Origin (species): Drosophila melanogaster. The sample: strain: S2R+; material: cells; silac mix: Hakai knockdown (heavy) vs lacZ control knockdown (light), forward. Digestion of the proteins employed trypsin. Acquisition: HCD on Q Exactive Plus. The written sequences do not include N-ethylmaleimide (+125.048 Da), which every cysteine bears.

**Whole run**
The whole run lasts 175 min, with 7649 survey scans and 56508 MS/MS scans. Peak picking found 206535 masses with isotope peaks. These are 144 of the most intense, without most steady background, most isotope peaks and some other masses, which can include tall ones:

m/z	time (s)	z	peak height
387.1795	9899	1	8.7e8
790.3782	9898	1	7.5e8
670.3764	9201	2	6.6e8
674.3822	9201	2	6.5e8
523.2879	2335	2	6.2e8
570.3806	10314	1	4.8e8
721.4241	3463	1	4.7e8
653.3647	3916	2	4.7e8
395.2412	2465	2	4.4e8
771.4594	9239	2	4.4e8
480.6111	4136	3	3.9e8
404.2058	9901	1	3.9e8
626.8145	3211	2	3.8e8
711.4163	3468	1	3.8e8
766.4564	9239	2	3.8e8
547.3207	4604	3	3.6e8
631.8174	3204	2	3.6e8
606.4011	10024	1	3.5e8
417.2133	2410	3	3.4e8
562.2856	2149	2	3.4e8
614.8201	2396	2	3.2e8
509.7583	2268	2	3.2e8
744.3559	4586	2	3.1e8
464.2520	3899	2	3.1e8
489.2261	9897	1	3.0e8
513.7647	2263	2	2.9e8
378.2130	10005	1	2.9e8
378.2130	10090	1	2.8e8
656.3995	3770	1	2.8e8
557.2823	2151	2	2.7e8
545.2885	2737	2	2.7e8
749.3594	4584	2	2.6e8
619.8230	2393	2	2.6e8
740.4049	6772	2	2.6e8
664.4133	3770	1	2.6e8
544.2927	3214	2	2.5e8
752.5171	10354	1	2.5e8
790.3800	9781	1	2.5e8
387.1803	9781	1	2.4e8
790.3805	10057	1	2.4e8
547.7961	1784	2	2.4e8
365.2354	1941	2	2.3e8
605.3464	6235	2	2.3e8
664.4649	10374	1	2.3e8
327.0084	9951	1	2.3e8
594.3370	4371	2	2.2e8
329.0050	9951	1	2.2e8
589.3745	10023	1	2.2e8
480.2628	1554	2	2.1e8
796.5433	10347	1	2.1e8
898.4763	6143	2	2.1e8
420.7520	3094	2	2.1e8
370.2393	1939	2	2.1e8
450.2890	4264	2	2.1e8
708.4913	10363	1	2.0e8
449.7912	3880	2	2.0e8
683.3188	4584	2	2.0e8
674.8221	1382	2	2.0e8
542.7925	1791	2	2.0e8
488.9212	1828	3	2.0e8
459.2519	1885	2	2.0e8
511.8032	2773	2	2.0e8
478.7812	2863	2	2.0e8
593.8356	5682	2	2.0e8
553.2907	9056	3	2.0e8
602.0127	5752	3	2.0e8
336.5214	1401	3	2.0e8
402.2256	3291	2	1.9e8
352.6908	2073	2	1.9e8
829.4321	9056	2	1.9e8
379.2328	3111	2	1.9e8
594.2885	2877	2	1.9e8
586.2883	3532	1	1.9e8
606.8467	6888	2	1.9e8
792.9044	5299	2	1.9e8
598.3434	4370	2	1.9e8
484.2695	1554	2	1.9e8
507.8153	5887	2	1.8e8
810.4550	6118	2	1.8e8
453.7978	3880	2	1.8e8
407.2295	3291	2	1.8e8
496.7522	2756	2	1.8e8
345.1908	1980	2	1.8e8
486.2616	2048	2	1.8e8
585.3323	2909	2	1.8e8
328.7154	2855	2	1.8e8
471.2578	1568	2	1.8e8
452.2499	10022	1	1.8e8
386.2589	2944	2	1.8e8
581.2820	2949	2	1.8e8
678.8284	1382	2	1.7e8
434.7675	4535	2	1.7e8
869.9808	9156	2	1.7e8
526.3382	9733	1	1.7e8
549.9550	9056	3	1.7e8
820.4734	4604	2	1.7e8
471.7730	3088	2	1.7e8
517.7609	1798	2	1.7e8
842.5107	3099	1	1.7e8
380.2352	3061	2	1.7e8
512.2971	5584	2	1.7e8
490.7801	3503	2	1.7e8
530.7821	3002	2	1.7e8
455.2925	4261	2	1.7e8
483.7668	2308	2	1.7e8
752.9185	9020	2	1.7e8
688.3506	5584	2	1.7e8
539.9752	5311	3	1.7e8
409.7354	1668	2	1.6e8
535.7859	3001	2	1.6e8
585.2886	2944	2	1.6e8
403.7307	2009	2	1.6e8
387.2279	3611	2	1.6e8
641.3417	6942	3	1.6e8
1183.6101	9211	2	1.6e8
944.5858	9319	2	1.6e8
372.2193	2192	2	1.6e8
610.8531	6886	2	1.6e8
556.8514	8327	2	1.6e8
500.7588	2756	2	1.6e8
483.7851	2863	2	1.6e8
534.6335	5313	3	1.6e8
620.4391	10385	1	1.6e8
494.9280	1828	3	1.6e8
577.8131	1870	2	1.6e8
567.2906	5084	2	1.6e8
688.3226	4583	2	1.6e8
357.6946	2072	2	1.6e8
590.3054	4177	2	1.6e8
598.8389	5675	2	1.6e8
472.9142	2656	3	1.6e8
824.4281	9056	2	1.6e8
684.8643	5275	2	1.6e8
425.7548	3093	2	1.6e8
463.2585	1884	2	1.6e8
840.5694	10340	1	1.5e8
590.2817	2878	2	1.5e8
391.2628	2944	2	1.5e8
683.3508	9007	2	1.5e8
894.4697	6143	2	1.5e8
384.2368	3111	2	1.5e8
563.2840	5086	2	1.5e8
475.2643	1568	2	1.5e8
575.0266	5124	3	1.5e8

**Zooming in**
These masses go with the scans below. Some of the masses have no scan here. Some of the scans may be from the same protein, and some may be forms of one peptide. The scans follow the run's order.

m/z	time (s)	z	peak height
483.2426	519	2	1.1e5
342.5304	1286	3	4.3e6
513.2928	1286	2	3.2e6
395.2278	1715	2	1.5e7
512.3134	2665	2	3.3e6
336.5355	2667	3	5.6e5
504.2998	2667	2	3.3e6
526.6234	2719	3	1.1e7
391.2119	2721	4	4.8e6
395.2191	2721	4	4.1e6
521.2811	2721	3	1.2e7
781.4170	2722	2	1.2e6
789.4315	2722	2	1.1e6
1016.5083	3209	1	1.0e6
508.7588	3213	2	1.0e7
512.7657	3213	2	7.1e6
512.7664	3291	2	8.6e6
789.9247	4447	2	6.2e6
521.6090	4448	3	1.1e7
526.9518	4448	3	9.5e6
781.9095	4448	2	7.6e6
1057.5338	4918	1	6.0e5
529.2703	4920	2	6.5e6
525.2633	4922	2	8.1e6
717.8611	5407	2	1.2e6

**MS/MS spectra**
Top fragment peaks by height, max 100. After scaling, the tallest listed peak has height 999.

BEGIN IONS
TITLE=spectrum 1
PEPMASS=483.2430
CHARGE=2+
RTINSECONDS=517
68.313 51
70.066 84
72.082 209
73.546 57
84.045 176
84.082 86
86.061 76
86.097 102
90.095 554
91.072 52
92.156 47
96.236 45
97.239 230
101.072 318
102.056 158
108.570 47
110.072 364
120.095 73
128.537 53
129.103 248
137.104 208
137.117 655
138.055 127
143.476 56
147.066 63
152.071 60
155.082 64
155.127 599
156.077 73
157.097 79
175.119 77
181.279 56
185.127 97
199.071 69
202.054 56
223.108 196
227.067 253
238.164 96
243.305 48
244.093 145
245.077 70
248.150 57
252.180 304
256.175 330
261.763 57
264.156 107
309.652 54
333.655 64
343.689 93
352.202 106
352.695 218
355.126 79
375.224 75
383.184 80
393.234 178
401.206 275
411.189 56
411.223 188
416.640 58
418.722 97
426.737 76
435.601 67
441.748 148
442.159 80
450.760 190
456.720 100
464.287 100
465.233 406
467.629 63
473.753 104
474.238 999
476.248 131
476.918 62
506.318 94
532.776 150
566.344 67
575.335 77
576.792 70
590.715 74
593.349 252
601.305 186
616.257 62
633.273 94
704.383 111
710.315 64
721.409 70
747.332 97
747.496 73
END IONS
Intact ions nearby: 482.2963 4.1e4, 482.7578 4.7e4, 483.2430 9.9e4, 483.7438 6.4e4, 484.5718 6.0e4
Annotation:
parent-H2O(2+) 474.238
y1-H2O 137.117
y1 155.127
immonium H 110.072
y2 256.175
immonium Q 101.072
b2-H2O 227.067
y5 593.349
y6-NH3(2+) 352.695
y3 393.234
immonium E-H2O 84.045
a1 102.056
y6-NH3 704.383
y6-H2O(2+) 352.202
immonium L/I 86.097
y7(2+) 418.722
y2-H2O 238.164
y4 506.318
b4-H2O 442.159
b3-H2O 355.126
y5-H2O 575.335
y3-H2O 375.224
b2 245.077
y6 721.409
b6 710.315
Top hit: EDQSLHTK(+8) (very strong, 99%)
Protein: Signal recognition particle subunit SRP68 (Srp68, Q9VSS2)

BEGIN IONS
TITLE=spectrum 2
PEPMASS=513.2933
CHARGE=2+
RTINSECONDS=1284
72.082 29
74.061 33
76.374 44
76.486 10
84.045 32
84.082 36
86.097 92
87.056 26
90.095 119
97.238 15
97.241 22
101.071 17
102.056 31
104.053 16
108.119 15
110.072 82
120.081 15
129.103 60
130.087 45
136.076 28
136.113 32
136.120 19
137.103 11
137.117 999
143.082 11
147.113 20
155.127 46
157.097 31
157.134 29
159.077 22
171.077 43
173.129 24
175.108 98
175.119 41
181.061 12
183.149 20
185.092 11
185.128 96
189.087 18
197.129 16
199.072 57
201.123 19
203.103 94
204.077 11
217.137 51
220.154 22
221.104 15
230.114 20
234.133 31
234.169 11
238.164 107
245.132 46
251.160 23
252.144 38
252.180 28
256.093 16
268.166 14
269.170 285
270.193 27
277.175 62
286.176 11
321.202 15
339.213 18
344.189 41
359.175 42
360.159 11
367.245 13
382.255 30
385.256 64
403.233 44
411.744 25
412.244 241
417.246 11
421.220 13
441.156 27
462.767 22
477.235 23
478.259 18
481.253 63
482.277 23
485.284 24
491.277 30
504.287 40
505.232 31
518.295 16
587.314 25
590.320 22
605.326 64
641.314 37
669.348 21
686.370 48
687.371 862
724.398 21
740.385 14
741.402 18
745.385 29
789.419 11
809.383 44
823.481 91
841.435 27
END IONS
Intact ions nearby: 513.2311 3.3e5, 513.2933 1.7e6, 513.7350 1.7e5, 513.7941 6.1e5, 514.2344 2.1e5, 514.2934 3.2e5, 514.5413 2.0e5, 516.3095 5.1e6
Annotation:
y5 687.371
y6(2+) 412.244
a2 175.108
y1 185.128
b2 203.103
immonium L/I 86.097
y6 823.481
y5(2+) 344.189
parent-H2O(2+) 504.287
a1 74.061
immonium E-H2O 84.045
immonium E 102.056
immonium Y 136.076
y3 477.235
y7(2+) 462.767
y4 590.320
b3 339.213
b3-H2O 321.202
b2-H2O 185.092
Top hit: TTK(+8)PLYER(+10) (very strong, 99%)
Protein: Signal recognition particle subunit SRP68 (Srp68, Q9VSS2)

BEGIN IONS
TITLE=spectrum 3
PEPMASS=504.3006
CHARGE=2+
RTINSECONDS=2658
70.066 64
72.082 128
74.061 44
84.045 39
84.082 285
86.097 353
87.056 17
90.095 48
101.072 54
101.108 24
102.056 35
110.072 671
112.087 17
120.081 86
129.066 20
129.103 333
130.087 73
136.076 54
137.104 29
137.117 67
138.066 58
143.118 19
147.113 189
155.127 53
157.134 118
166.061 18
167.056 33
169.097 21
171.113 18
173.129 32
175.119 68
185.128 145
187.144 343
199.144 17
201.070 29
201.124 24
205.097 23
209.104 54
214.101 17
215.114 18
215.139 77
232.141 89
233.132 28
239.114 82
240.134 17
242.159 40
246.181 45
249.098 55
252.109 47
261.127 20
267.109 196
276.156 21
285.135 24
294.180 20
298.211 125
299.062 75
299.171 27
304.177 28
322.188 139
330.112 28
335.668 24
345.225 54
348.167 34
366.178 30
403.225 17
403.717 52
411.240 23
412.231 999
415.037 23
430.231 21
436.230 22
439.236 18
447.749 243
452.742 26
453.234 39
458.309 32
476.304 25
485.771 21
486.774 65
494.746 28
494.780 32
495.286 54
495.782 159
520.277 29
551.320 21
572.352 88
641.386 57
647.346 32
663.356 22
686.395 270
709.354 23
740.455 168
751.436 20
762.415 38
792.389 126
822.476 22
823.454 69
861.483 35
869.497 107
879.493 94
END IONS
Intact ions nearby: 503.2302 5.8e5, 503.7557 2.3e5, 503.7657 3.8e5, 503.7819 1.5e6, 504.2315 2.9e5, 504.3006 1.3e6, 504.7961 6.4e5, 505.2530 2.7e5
Annotation:
immonium L/I 86.097
y1-H2O 129.103
immonium K-NH3 84.082
y1 147.113
parent-NH3(2+) 495.782
immonium V 72.082
y9 879.493
immonium F 120.081
y1-NH3 130.087
y2 246.181
immonium T 74.061
b8 762.415
b9 861.483
b7-H2O(2+) 299.171
a1 101.108
y8 822.476
b2-NH3 169.097
y5 551.320
y7 751.436
b3-NH3 240.134
y8-NH3(2+) 403.225
Top hit: KGASITGFVK (very strong, 99%)
Protein: Signal recognition particle subunit SRP68 (Srp68, Q9VSS2)

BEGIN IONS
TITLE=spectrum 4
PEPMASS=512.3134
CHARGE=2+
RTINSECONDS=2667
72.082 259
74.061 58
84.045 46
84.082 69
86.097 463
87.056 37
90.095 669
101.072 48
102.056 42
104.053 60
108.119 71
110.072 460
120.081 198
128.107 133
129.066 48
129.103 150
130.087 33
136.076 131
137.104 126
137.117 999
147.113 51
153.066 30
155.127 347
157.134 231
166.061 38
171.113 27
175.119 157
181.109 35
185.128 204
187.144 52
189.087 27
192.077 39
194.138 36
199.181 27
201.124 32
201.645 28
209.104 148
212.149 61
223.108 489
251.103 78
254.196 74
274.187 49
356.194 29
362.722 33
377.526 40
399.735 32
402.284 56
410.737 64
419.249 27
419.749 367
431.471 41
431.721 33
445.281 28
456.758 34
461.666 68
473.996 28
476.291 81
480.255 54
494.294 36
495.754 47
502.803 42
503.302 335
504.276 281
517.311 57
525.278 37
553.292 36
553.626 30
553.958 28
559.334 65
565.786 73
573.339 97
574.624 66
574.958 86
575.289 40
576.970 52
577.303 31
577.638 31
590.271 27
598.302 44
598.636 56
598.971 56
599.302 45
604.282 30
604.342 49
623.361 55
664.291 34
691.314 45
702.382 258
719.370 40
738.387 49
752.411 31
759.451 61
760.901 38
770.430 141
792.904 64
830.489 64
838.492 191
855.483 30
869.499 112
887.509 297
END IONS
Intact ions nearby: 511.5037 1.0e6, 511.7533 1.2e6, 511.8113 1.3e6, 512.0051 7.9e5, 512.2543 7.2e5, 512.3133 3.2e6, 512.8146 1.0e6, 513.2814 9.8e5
Annotation:
y1-H2O 137.117
immonium L/I 86.097
y1 155.127
parent-H2O(2+) 503.302
y9 887.509
immonium V 72.082
immonium F 120.081
b8 770.430
b9 869.499
y2 254.196
y5 559.334
y8 830.489
y7 759.451
immonium T 74.061
b7 623.361
b2 194.138
Top hit: K(+8)GASITGFVK(+8) (moderate, 80%)
Protein: Signal recognition particle subunit SRP68 (Srp68, Q9VSS2), if the peptide is right

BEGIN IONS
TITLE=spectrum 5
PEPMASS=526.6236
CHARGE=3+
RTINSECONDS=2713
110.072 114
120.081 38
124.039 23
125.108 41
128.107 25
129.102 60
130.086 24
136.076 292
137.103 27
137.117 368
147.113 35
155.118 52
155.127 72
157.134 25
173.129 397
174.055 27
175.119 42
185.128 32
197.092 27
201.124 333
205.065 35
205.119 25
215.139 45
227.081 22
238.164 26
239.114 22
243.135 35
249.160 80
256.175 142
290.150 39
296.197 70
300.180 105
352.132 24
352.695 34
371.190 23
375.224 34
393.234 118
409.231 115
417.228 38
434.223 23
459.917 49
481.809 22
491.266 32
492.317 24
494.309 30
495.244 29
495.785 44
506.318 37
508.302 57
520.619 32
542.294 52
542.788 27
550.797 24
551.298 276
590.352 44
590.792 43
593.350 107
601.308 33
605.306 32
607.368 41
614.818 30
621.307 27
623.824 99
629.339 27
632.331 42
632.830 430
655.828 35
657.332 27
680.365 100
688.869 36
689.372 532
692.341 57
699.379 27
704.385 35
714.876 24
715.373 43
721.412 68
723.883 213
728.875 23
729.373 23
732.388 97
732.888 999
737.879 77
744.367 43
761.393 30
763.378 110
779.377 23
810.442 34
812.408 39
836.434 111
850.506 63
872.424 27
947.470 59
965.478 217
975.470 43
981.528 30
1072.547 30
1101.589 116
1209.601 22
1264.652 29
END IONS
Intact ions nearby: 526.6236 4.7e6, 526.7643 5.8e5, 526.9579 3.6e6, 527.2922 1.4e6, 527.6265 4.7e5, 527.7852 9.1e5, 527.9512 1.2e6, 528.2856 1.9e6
Compared with scan 1, the neutral mass is about 612.38 Da heavier. Shared peaks include that scan's y1, y2, y3, y4, y5 and y6.
Annotation:
y12(2+) 732.888
y11(2+) 689.372
y10(2+) 632.830
a2 173.129
y1-H2O 137.117
b2 201.124
immonium Y 136.076
y9(2+) 551.298
y8 965.478
y12-H2O(2+) 723.883
y2 256.175
y3 393.234
y9 1101.589
immonium H 110.072
y7 836.434
y5 593.350
internal YK(+8) 300.180
y11-H2O(2+) 680.365
y10-H2O(2+) 623.824
y1 155.127
b3-H2O 296.197
y6 721.412
y8-H2O 947.470
y9-H2O(2+) 542.294
y11(3+) 459.917
y4 506.318
y6-NH3 704.385
y3-H2O 375.224
y6-NH3(2+) 352.695
parent-H2O(3+) 520.619
b9 1072.547
y10 1264.652
y9-NH3(2+) 542.788
y2-H2O 238.164
internal HT 239.114
Top hit: LSLYK(+8)EDQSLHTK(+8) (very strong, 99%)
Protein: Signal recognition particle subunit SRP68 (Srp68, Q9VSS2)

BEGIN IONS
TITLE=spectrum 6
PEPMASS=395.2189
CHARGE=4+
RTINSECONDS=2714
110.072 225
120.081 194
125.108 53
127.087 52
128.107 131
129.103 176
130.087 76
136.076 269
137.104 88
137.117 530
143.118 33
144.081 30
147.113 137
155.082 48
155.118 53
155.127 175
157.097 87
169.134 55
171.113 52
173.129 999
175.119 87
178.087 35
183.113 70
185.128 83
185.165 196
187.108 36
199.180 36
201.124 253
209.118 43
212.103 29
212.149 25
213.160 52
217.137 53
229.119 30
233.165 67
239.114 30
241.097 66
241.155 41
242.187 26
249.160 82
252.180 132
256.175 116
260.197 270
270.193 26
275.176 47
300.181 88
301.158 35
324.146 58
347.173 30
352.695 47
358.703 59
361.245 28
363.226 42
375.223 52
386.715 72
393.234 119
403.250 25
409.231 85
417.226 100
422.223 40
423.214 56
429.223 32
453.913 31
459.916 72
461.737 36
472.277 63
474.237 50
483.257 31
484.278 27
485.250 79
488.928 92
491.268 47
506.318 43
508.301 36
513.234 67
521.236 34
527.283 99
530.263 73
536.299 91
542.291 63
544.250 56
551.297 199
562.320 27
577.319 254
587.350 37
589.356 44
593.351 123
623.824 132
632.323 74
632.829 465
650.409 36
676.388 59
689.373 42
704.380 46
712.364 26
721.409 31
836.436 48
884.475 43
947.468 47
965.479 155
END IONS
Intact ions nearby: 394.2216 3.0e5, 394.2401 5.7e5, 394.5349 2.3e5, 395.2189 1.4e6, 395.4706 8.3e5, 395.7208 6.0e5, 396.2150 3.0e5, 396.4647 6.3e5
Same neutral mass as scan 5, at another charge and at about the same time. Recurring here: that scan's y5, y6, y7, y8, y9(2+), y10(2+), y11(2+) and y11(3+).
Annotation:
a2 173.129
y1-H2O 137.117
y10(2+) 632.829
immonium Y 136.076
b2 201.124
immonium H 110.072
y9(2+) 551.297
y1 155.127
y8 965.479
y10-H2O(2+) 623.824
y5 593.351
y3 393.234
y2 256.175
y12(3+) 488.928
internal YK(+8) 300.181
y11(3+) 459.916
b2-H2O 183.113
y9-H2O(2+) 542.291
internal YK(+8)ED 544.250
y3-H2O 375.223
y8-H2O(2+) 474.237
y7 836.436
y8-H2O 947.468
y6-NH3(2+) 352.695
y6-NH3 704.380
y4 506.318
y11(2+) 689.373
y10(3+) 422.223
internal YK(+8)E 429.223
y6 721.409
internal HT 239.114
b12(2+) 712.364
Top hit: LSLYK(+8)EDQSLHTK(+8) (very strong, 99%)
Protein: Signal recognition particle subunit SRP68 (Srp68, Q9VSS2)

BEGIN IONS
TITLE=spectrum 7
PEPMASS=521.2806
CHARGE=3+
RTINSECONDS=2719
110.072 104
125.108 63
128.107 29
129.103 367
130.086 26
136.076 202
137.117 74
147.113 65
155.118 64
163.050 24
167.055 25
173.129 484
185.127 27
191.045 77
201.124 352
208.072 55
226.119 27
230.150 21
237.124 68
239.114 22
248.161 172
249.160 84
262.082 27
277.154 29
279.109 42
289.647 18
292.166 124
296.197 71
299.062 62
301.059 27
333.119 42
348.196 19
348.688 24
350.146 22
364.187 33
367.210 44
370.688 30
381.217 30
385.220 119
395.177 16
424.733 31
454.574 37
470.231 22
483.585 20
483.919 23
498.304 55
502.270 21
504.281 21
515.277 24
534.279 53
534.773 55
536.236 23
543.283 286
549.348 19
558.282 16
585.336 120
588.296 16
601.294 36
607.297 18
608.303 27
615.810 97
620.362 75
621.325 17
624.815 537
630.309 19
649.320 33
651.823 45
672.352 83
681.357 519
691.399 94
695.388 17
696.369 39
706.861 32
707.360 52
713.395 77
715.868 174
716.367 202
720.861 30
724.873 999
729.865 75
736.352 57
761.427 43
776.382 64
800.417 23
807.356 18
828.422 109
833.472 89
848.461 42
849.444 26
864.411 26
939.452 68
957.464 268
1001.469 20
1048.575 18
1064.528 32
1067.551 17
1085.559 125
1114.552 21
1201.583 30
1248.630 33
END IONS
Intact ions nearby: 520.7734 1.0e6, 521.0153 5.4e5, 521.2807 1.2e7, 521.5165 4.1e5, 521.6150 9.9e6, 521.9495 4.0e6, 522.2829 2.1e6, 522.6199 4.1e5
Compared with scan 6, the neutral mass is about 16.03 Da lighter. Shared peaks include scan 6's b2. Shifted by that mass, divided by the ion's charge: that scan's y9(2+) to 543.283, y10(2+) to 624.815, y11(2+) to 681.357, y11(3+) to 454.574, y12(3+) to 483.585.
Annotation:
y12(2+) 724.873
y10(2+) 624.815
y11(2+) 681.357
a2 173.129
y1-H2O 129.103
b2 201.124
y9(2+) 543.283
y8 957.464
immonium Y 136.076
y12-NH3(2+) 716.367
y12-H2O(2+) 715.868
y2 248.161
y9 1085.559
internal YK 292.166
y5 585.336
y3 385.220
y7 828.422
immonium H 110.072
y10-H2O(2+) 615.810
internal LY-CO 249.160
y11-H2O(2+) 672.352
y6 713.395
b3-H2O 296.197
y8-H2O 939.452
y1 147.113
y9-NH3(2+) 534.773
y4 498.304
y9-H2O(2+) 534.279
y3-H2O 367.210
y6-NH3 696.369
y11(3+) 454.574
b11-NH3(2+) 649.320
y10 1248.630
internal SLY 364.187
b9 1064.528
internal LY 277.154
b7 849.444
y1-NH3 130.086
parent-H2O(3+) 515.277
y6-NH3(2+) 348.688
y12(3+) iso1 483.919
internal YKED 536.236
internal HT 239.114
y8-H2O(2+) 470.231
y2-H2O 230.150
y12(3+) 483.585
y6-H2O(2+) 348.196
y9-H2O 1067.551
y6-H2O 695.388
Top hit: LSLYKEDQSLHTK (very strong, 99%)
Protein: Signal recognition particle subunit SRP68 (Srp68, Q9VSS2)

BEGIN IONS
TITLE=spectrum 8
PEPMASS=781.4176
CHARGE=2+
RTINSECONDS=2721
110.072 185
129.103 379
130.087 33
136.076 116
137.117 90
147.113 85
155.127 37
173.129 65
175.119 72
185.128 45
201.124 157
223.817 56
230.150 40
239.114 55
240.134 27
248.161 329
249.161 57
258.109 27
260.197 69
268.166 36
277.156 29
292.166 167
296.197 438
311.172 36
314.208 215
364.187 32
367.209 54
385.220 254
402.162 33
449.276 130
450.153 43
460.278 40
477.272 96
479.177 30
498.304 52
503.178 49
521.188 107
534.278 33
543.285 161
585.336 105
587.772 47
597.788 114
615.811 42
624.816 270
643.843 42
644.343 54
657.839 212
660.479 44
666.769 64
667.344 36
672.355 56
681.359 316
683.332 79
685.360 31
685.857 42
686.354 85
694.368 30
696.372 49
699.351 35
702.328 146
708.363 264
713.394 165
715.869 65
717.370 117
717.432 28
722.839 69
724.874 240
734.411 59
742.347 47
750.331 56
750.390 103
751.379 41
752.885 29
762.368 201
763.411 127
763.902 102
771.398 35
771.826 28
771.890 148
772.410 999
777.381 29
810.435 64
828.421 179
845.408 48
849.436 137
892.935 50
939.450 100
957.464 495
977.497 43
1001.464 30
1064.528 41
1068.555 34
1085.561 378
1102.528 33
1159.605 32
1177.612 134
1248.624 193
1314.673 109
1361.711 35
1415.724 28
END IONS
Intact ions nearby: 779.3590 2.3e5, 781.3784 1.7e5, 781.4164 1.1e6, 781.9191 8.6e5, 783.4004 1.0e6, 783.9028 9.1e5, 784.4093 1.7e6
Same neutral mass as scan 7, in a different charge state and at about the same time. The peaks in common include that scan's y7, y8, y9, y9(2+), y10, y10(2+), y11(2+) and y12(2+).
Annotation:
parent-H2O(2+) 772.410
y8 957.464
b3-H2O 296.197
y1-H2O 129.103
y9 1085.561
y2 248.161
y11(2+) 681.359
y10(2+) 624.816
b12(2+) 708.363
y3 385.220
y12(2+) 724.874
b3 314.208
b11(2+) 657.839
y10 1248.624
immonium H 110.072
y7 828.421
internal YK 292.166
y6 713.394
y9(2+) 543.285
b2 201.124
b7 849.436
b10 1177.612
a4 449.276
immonium Y 136.076
b11 1314.673
y5 585.336
y8-H2O 939.450
b4 477.272
y1 147.113
y12-H2O(2+) 715.869
a2 173.129
b6 734.411
internal LY-CO 249.161
y11-H2O(2+) 672.355
internal HT 239.114
y3-H2O 367.209
y4 498.304
y6-NH3 696.372
b8 977.497
y10-H2O(2+) 615.811
b9 1064.528
y2-H2O 230.150
y11 1361.711
b12-H2O(2+) 699.351
y9-H2O(2+) 534.278
y1-NH3 130.087
b10-H2O 1159.605
internal SLY 364.187
internal LY 277.156
b12 1415.724
Top hit: LSLYKEDQSLHTK (very strong, 99%)
Protein: Signal recognition particle subunit SRP68 (Srp68, Q9VSS2)

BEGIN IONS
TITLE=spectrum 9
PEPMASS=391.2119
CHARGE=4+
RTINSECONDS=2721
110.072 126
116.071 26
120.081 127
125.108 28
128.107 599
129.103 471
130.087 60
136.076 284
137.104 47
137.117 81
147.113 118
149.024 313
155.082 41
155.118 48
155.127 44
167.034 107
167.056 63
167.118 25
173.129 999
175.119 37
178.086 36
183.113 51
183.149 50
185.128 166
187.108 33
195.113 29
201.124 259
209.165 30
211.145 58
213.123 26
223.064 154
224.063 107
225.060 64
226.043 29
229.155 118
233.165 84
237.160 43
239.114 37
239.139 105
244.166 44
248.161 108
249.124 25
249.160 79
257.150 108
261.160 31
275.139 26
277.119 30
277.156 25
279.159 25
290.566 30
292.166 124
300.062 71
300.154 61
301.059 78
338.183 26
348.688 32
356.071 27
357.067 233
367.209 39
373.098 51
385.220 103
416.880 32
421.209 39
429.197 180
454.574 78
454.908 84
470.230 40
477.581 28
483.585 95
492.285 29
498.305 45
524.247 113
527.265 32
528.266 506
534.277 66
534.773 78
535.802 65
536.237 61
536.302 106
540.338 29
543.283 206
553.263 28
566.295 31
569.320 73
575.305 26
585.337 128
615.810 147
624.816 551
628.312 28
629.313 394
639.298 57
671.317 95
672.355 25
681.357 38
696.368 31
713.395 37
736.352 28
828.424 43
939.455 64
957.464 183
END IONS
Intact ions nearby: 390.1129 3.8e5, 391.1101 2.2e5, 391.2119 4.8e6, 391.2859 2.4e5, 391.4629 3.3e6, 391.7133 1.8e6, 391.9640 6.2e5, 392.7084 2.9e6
Same neutral mass as scan 7, in a different charge state and at about the same time. The peaks in common include scan 7's y6, y7, y8, y9(2+), y10(2+), y11(2+), y11(3+) and y12(3+).
Annotation:
a2 173.129
y10(2+) 624.816
y1-H2O 129.103
immonium Y 136.076
b2 201.124
y9(2+) 543.283
y8 957.464
y10-H2O(2+) 615.810
y5 585.337
immonium H 110.072
internal YK 292.166
y1 147.113
y2 248.161
y3 385.220
y12(3+) 483.585
y11(3+) iso1 454.908
internal LY-CO 249.160
y9-NH3(2+) 534.773
y11(3+) 454.574
y9-H2O(2+) 534.277
y8-H2O 939.455
internal YKED 536.237
y1-NH3 130.087
b2-H2O 183.113
y4 498.305
y7 828.424
y8-H2O(2+) 470.230
y3-H2O 367.209
internal YKE 421.209
y11(2+) 681.357
y6 713.395
internal HT 239.114
y6-NH3(2+) 348.688
y10(3+) 416.880
y6-NH3 696.368
internal SLYK 492.285
y2-NH3(2+) 116.071
internal SLH 338.183
internal LY 277.156
y11-H2O(2+) 672.355
Top hit: LSLYKEDQSLHTK (very strong, 99%)
Protein: Signal recognition particle subunit SRP68 (Srp68, Q9VSS2)

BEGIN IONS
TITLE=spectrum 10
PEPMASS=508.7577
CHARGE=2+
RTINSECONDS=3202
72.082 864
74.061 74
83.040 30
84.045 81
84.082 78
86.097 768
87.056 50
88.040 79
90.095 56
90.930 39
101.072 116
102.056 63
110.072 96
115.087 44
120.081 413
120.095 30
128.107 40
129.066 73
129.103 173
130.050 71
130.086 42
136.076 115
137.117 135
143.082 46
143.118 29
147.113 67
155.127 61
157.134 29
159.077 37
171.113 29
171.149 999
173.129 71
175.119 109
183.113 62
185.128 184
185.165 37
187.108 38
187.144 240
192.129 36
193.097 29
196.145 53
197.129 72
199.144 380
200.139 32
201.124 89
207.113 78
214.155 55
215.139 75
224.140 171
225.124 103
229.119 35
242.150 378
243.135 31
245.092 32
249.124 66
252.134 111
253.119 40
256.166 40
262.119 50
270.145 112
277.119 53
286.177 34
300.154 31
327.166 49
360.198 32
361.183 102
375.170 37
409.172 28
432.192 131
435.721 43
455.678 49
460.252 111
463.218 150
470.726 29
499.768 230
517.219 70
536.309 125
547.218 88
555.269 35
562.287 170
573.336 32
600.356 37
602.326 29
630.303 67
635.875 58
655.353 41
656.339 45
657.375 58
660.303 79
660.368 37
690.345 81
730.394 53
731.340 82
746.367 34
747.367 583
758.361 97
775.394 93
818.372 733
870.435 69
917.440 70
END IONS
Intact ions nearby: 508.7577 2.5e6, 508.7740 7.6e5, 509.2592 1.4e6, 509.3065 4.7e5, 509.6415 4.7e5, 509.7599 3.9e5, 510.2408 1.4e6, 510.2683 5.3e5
Annotation:
a2 171.149
immonium V 72.082
immonium L/I 86.097
y7 818.372
b2 199.144
y1-H2O 129.103
y3 432.192
y4 547.218
y6 731.340
y5 660.303
immonium D 88.040
immonium K-NH3 84.082
y8 917.440
y1 147.113
y1-NH3 130.086
y2 375.170
b3 286.177
internal AID 300.154
Top hit: VVSAIDGCK (very strong, 99%)
Protein: Signal recognition particle subunit SRP68 (Srp68, Q9VSS2)
Further peaks fit a co-eluting peptide: QLDSIVGER [z=2] - y1 175.119, b2 242.150, y3 361.183, y4 460.252, y5 573.336, y6 660.368, y7 775.394

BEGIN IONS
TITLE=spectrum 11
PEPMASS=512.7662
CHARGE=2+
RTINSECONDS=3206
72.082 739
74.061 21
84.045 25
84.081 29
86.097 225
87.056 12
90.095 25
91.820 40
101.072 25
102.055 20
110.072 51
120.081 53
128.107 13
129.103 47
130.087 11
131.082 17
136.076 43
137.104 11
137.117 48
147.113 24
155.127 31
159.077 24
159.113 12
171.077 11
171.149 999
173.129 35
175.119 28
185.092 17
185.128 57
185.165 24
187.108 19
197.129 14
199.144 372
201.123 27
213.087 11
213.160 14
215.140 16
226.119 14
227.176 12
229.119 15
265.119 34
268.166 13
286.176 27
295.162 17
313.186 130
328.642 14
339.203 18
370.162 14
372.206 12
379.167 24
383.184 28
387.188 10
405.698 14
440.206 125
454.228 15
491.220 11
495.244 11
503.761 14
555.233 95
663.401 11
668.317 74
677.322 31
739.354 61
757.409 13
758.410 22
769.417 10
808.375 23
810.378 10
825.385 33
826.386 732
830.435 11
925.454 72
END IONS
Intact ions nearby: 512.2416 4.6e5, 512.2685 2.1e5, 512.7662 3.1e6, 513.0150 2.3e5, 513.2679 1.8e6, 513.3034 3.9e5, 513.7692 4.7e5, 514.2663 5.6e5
Relative to scan 10, the neutral mass is about 8.02 Da heavier. The peaks in common include that scan's b2 and b3. Shifted by that mass: that scan's y1 to 155.127, y2 to 383.184, y3 to 440.206, y4 to 555.233, y5 to 668.317.
Annotation:
a2 171.149
immonium V 72.082
y7 826.386
b2 199.144
immonium L/I 86.097
y3 440.206
y4 555.233
y5 668.317
y8 925.454
y6 739.354
internal AI 185.128
y1-H2O 137.117
y1 155.127
y2 383.184
b3 286.176
internal ID-CO 201.123
internal SA 159.077
y7-H2O 808.375
internal VS 187.108
b4-H2O 339.203
internal SA-CO 131.082
internal ID 229.119
y8-H2O(2+) 454.228
parent-H2O(2+) 503.761
b3-H2O 268.166
internal VS-CO 159.113
internal SAID 387.188
Top hit: VVSAIDGCK(+8) (very strong, 99%)
Protein: Signal recognition particle subunit SRP68 (Srp68, Q9VSS2)

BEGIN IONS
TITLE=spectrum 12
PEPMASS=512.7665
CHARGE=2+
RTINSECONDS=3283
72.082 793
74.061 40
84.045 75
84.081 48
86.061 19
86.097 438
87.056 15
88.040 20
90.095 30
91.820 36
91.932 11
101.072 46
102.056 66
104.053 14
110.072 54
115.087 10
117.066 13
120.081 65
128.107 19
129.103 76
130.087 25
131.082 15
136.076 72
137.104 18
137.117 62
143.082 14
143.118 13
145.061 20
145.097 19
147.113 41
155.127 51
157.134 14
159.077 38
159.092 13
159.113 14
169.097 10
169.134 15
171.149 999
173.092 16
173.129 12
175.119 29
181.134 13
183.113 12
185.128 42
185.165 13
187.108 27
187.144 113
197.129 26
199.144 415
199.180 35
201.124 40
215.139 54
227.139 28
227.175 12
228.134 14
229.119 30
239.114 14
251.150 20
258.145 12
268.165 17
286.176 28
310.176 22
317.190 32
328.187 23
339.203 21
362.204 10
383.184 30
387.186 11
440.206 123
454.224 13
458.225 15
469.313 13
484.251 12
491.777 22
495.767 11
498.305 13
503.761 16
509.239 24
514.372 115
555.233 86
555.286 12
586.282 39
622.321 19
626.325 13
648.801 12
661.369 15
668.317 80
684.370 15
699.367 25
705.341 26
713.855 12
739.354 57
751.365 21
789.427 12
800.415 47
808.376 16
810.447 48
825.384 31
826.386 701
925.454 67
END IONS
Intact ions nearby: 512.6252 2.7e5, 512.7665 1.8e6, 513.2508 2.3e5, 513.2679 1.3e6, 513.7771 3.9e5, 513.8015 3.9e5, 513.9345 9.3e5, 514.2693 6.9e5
Same precursor as scan 11. Shared peaks include scan 11's y1, y2, y3, y4, y5, y6, y7 and y8.
Annotation:
a2 171.149
immonium V 72.082
y7 826.386
immonium L/I 86.097
b2 199.144
y3 440.206
y4 555.233
y5 668.317
y8 925.454
y1-H2O 137.117
y6 739.354
y1 155.127
internal AI 185.128
internal ID-CO 201.124
internal SA 159.077
y2 383.184
internal ID 229.119
b3 286.176
internal VS 187.108
b4-H2O 339.203
immonium D 88.040
b3-H2O 268.165
y7-H2O 808.376
parent-H2O(2+) 503.761
internal SA-CO 131.082
internal AI-CO 157.134
internal VS-CO 159.113
y8-H2O(2+) 454.224
b2-H2O 181.134
internal VSA 258.145
internal SAID 387.186
internal VS-H2O 169.097
Top hit: VVSAIDGCK(+8) (very strong, 99%)
Protein: Signal recognition particle subunit SRP68 (Srp68, Q9VSS2)

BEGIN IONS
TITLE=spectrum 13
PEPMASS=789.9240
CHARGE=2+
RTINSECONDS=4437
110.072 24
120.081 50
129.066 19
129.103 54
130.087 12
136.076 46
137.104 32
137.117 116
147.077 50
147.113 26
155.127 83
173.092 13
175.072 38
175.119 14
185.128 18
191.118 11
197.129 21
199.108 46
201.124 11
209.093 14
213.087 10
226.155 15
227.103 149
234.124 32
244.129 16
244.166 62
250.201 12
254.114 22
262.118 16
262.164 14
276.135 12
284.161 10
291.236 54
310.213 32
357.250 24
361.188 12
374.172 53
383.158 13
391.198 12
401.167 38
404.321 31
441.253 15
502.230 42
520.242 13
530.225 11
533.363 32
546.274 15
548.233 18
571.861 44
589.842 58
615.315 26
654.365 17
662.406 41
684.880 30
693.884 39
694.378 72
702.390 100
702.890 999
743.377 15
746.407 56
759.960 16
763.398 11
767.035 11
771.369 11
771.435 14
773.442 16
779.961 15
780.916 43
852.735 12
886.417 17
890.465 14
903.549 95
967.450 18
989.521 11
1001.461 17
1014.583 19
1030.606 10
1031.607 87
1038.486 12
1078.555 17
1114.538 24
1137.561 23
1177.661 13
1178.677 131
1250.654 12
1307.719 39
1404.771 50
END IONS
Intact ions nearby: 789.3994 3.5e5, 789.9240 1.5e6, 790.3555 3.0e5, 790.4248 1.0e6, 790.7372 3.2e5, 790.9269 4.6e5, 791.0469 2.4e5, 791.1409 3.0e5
Annotation:
y11(2+) 702.890
internal PE 227.103
y9 1178.677
y1-H2O 137.117
y7 903.549
y8 1031.607
y1 155.127
y11-NH3(2+) 694.378
y9(2+) 589.842
y12(2+) 746.407
y2 291.236
internal PEF 374.172
immonium F 120.081
a2 147.077
y11 1404.771
internal PE-CO 199.108
parent-H2O(2+) 780.916
internal PEFQ 502.230
y5 662.406
y11-H2O(2+) 693.884
y10 1307.719
b2 175.072
b4 401.167
y4 533.363
y3 404.321
internal PEFQL 615.315
b3-H2O 254.114
y8-NH3 1014.583
b5 548.233
y10(2+) 654.365
a3 244.129
y6-NH3 773.442
internal PEFQLQ 743.377
internal PE-H2O 209.093
a5 520.242
b4-H2O 383.158
internal FQ 276.135
internal LK(+8) 250.201
b5-H2O 530.225
b7-H2O 771.369
Top hit: SSPEFQLQEELK(+8)K(+8) (very strong, 99%)
Protein: Signal recognition particle subunit SRP68 (Srp68, Q9VSS2)

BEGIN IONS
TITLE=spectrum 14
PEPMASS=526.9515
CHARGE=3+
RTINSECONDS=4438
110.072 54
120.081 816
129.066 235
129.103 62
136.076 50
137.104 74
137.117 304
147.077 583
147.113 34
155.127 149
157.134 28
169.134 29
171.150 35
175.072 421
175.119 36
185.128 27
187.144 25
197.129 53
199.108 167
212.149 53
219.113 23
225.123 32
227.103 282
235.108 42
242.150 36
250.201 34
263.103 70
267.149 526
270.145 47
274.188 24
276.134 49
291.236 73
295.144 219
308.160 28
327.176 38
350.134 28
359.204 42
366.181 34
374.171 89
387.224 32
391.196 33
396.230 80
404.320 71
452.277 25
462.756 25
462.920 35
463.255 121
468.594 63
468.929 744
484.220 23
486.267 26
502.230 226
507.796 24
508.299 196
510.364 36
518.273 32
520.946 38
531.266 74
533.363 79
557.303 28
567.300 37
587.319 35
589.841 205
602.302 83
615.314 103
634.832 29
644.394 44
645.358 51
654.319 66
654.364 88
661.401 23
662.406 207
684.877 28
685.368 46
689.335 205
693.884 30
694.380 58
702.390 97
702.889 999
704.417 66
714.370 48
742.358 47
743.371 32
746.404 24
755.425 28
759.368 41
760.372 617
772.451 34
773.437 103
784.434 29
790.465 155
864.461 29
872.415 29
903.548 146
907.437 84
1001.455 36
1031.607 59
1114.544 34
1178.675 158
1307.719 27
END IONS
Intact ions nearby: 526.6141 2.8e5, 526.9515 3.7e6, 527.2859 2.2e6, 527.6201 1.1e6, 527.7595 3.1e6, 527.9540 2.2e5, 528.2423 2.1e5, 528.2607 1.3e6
The same neutral mass as scan 13, at another charge and at about the same time. Recurring here: scan 13's y7, y8, y9, y9(2+), y10, y10(2+), y11(2+) and y12(2+).
Annotation:
y11(2+) 702.889
immonium F 120.081
y11(3+) 468.929
a2 147.077
b2 175.072
y1-H2O 137.117
internal PE 227.103
internal PEFQ 502.230
y5 662.406
y9(2+) 589.841
internal PE-CO 199.108
y9 1178.675
y6 790.465
y1 155.127
y7 903.548
y6-NH3 773.437
internal PEFQL 615.314
internal PEF 374.171
y10(2+) 654.364
y4 533.363
y2 291.236
y3 404.320
y8 1031.607
y11-NH3(2+) 694.380
y10-H2O(2+) 645.358
internal FQ 276.134
y5-H2O 644.394
parent-H2O(3+) 520.946
internal QL 242.150
y6-H2O 772.451
internal LK(+8) 250.201
internal PEFQLQ 743.371
y6-NH3(2+) 387.224
y11-H2O(2+) 693.884
y10 1307.719
y7(2+) 452.277
y12(2+) 746.404
y8-NH3(2+) 507.796
Top hit: SSPEFQLQEELK(+8)K(+8) (very strong, 99%)
Protein: Signal recognition particle subunit SRP68 (Srp68, Q9VSS2)

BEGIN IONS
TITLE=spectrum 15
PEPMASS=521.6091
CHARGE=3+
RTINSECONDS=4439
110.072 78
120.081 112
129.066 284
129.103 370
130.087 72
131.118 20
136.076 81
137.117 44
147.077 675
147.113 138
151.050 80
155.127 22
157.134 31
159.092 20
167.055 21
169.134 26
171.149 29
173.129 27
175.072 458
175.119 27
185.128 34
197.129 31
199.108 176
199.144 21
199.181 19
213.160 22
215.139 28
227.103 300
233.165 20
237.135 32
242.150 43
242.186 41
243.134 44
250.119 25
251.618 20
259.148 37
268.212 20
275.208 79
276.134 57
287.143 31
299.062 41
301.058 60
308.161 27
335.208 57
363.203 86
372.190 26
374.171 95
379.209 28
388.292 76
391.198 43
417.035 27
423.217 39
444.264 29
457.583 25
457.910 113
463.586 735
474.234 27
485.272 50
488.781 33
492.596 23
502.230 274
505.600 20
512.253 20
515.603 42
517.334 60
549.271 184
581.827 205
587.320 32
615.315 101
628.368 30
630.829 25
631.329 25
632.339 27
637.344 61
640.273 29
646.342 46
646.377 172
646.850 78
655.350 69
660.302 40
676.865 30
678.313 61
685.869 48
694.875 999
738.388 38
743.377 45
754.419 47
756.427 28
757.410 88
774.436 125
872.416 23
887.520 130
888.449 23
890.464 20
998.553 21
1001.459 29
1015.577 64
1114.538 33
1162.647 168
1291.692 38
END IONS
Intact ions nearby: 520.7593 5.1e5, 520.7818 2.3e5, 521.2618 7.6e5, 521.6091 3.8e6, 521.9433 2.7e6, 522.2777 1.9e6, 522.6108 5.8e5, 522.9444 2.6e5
Compared with scan 14, the neutral mass is about 16.03 Da lighter. Recurring here: that scan's b2. Moved by the same mass: scan 14's y2 to 275.208, y3 to 388.292, y4 to 517.334, y5 to 646.377, y6 to 774.436.
Annotation:
y11(2+) 694.875
y11(3+) 463.586
a2 147.077
b2 175.072
y1-H2O 129.103
internal PE 227.103
internal PEFQ 502.230
y9(2+) 581.827
internal PE-CO 199.108
y5 646.377
y9 1162.647
y1 147.113
y7 887.520
y6 774.436
immonium F 120.081
internal PEFQL 615.315
internal PEF 374.171
y6-NH3 757.410
y2 275.208
y3 388.292
y1-NH3 130.087
y8 1015.577
y10-H2O(2+) 637.344
y4 517.334
internal FQ 276.134
y11-H2O(2+) 685.869
y10(2+) 646.342
internal PEFQLQ 743.377
internal EL 243.134
internal QL 242.150
parent-H2O(3+) 515.603
internal LK 242.186
y10 1291.692
y12(2+) 738.388
y5-H2O 628.368
y7(2+) 444.264
internal EL-CO 215.139
y6-H2O 756.427
y6-NH3(2+) 379.209
y12(3+) 492.596
y8-NH3 998.553
Top hit: SSPEFQLQEELKK (very strong, 99%)
Protein: Signal recognition particle subunit SRP68 (Srp68, Q9VSS2)

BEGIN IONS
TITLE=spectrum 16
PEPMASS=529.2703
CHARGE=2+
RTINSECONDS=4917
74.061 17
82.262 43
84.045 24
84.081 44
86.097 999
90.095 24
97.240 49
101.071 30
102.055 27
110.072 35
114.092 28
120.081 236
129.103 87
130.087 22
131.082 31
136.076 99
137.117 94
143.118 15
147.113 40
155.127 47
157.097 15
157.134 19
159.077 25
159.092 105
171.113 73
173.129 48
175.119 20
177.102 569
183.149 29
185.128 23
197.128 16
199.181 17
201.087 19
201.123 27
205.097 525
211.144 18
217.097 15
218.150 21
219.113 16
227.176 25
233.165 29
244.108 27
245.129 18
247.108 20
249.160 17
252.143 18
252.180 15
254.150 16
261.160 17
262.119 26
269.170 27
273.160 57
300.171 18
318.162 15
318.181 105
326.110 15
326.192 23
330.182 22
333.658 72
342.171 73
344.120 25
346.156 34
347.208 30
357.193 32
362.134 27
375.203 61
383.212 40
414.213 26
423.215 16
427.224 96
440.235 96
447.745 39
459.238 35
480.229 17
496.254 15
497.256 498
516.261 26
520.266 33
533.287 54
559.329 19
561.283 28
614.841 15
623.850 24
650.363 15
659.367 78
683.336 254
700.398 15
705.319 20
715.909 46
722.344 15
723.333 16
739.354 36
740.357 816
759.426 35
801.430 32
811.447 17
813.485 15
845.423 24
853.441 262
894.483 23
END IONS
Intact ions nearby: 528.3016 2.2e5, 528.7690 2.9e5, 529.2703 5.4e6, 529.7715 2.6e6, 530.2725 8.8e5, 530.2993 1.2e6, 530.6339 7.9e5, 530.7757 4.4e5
Annotation:
immonium L/I 86.097
y8 740.357
a2 177.102
b2 205.097
y6 497.256
y9 853.441
y7 683.336
immonium F 120.081
immonium W 159.092
b3 318.181
y5 440.235
y9(2+) 427.224
y1-H2O 137.117
internal LG 171.113
y7(2+) 342.171
y7-NH3(2+) 333.658
b4 375.203
a5 533.287
y1 155.127
y4 383.212
parent-H2O(2+) 520.266
b4-H2O 357.193
a4 347.208
internal FL-CO 233.165
b5 561.283
internal GW 244.108
y2 269.170
internal LGWG 414.213
y3 326.192
b3-H2O 300.171
y2-NH3 252.143
internal FL 261.160
y6-NH3 480.229
y8-NH3 723.333
internal LG-CO 143.118
Top hit: GFLGWGGGGNK(+8) (very strong, 99%)
Protein: Signal recognition particle subunit SRP68 (Srp68, Q9VSS2)

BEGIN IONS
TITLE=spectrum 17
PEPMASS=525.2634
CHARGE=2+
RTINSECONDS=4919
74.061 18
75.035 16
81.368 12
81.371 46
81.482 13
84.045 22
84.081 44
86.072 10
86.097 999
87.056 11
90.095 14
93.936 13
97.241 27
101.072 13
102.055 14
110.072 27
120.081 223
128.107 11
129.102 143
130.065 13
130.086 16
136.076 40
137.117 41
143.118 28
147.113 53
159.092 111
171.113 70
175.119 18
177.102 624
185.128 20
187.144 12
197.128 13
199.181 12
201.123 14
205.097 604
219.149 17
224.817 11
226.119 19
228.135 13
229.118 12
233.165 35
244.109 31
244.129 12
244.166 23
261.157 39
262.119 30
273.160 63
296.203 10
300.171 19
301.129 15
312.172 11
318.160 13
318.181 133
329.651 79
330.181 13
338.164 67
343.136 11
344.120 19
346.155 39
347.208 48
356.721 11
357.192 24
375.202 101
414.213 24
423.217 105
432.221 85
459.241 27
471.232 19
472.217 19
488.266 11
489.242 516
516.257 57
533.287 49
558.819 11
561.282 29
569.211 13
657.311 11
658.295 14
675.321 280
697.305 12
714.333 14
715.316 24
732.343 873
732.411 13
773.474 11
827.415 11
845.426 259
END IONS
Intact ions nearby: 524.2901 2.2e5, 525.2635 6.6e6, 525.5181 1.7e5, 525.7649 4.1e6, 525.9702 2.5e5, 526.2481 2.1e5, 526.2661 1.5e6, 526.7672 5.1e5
Relative to scan 16, this peptide measures about 8.01 Da lighter. Shared peaks include scan 16's b2, b3, b4 and b5. Moved by the same mass, divided by the ion's charge: that scan's y1 to 147.113, y2 to 261.157, y5 to 432.221, y6 to 489.242, y7(2+) to 338.164.
Annotation:
immonium L/I 86.097
b8 732.343
a2 177.102
b2 205.097
y6 489.242
b7 675.321
y9 845.426
immonium F 120.081
y1-H2O 129.102
b3 318.181
immonium W 159.092
y9(2+) 423.217
b4 375.202
y5 432.221
y7-NH3(2+) 329.651
internal LG 171.113
y7(2+) 338.164
parent-H2O(2+) 516.257
y1 147.113
a5 533.287
a4 347.208
immonium K-NH3 84.081
y2 261.157
internal GW 244.109
b5 561.282
internal LG-CO 143.118
b4-H2O 357.192
internal LGWG 414.213
y8-NH3 715.316
y6-NH3 472.217
b3-H2O 300.171
y1-NH3 130.086
internal GWG 301.129
y7-NH3 658.295
b8-H2O 714.333
y2-NH3 244.129
b7-H2O 657.311
immonium N 87.056
Top hit: GFLGWGGGGNK (very strong, 99%)
Protein: Signal recognition particle subunit SRP68 (Srp68, Q9VSS2)

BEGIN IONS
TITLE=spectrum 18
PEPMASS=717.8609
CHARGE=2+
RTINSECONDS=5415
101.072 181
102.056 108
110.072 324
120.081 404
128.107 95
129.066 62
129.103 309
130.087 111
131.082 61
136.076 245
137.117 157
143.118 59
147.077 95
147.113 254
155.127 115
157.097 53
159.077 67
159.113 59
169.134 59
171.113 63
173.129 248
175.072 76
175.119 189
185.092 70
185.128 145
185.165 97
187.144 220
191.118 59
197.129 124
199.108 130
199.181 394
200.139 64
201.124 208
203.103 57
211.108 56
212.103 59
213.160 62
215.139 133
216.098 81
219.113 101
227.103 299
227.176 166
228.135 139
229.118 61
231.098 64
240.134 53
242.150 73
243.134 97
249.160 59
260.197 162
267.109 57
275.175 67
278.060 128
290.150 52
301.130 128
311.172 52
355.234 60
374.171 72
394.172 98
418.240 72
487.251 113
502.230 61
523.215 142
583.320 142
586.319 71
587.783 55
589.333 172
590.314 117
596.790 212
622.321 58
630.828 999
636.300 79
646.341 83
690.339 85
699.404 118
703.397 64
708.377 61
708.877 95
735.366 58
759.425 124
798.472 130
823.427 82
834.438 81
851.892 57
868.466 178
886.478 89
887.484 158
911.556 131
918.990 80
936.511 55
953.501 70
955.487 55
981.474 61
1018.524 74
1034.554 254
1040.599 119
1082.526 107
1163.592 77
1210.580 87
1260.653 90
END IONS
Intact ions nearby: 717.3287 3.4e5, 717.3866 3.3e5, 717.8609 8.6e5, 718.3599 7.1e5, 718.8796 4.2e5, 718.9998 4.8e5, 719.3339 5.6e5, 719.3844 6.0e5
Against scan 15, the neutral mass is about 128.10 Da lighter. Recurring here: that scan's b2 and y1. Moved by the same mass: that scan's y3 to 260.197 (y2 here), y6 to 646.341 (y5 here), y7 to 759.425 (y6 here), y8 to 887.484 (y7 here), y9 to 1034.554 (y8 here).
Annotation:
y10(2+) 630.828
immonium F 120.081
y1-H2O 129.103
y1 147.113
y8 1034.554
immonium Q 101.072
y2 260.197
y7 887.484
y6 759.425
y1-NH3 130.087
immonium E 102.056
a2 147.077
y10 1260.653
y5 646.341
y9 1163.592
b2 175.072
internal PEF 374.171
internal PEFQ 502.230
y10-NH3(2+) 622.321
Top hit: SSPEFQLQEELK (very strong, 99%)
Protein: Signal recognition particle subunit SRP68 (Srp68, Q9VSS2)

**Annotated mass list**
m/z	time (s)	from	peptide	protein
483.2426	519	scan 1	EDQSLHTK(+8)	Srp68
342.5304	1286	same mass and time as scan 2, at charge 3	TTK(+8)PLYER(+10)	Srp68
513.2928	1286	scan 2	TTK(+8)PLYER(+10)	Srp68
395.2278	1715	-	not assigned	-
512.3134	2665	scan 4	K(+8)GASITGFVK(+8) (uncertain)	Srp68, if the peptide is right
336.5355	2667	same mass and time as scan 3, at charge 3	KGASITGFVK	Srp68
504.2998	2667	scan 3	KGASITGFVK	Srp68
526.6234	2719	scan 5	LSLYK(+8)EDQSLHTK(+8)	Srp68
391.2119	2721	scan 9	LSLYKEDQSLHTK	Srp68
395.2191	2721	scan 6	LSLYK(+8)EDQSLHTK(+8)	Srp68
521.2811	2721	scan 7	LSLYKEDQSLHTK	Srp68
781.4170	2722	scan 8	LSLYKEDQSLHTK	Srp68
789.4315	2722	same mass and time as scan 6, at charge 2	LSLYK(+8)EDQSLHTK(+8)	Srp68
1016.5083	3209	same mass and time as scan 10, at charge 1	VVSAIDGCK	Srp68
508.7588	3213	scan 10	VVSAIDGCK	Srp68
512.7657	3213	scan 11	VVSAIDGCK(+8)	Srp68
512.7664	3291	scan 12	VVSAIDGCK(+8)	Srp68
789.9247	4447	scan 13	SSPEFQLQEELK(+8)K(+8)	Srp68
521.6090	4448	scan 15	SSPEFQLQEELKK	Srp68
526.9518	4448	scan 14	SSPEFQLQEELK(+8)K(+8)	Srp68
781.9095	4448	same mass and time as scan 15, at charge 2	SSPEFQLQEELKK	Srp68
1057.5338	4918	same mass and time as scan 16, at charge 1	GFLGWGGGGNK(+8)	Srp68
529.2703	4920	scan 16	GFLGWGGGGNK(+8)	Srp68
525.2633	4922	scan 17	GFLGWGGGGNK	Srp68
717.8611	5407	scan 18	SSPEFQLQEELK	Srp68

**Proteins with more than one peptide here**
- Scans 1, 2, 3, 5, 6, 7, 8, 9, 10, 11, 12, 13, 14, 15, 16, 17 and 18: 8 peptides of Signal recognition particle subunit SRP68 (Srp68, Q9VSS2). These scans cover residues 474-495, 521-541 and 584-604 of its 604 residues. Scan 4 may belong here too.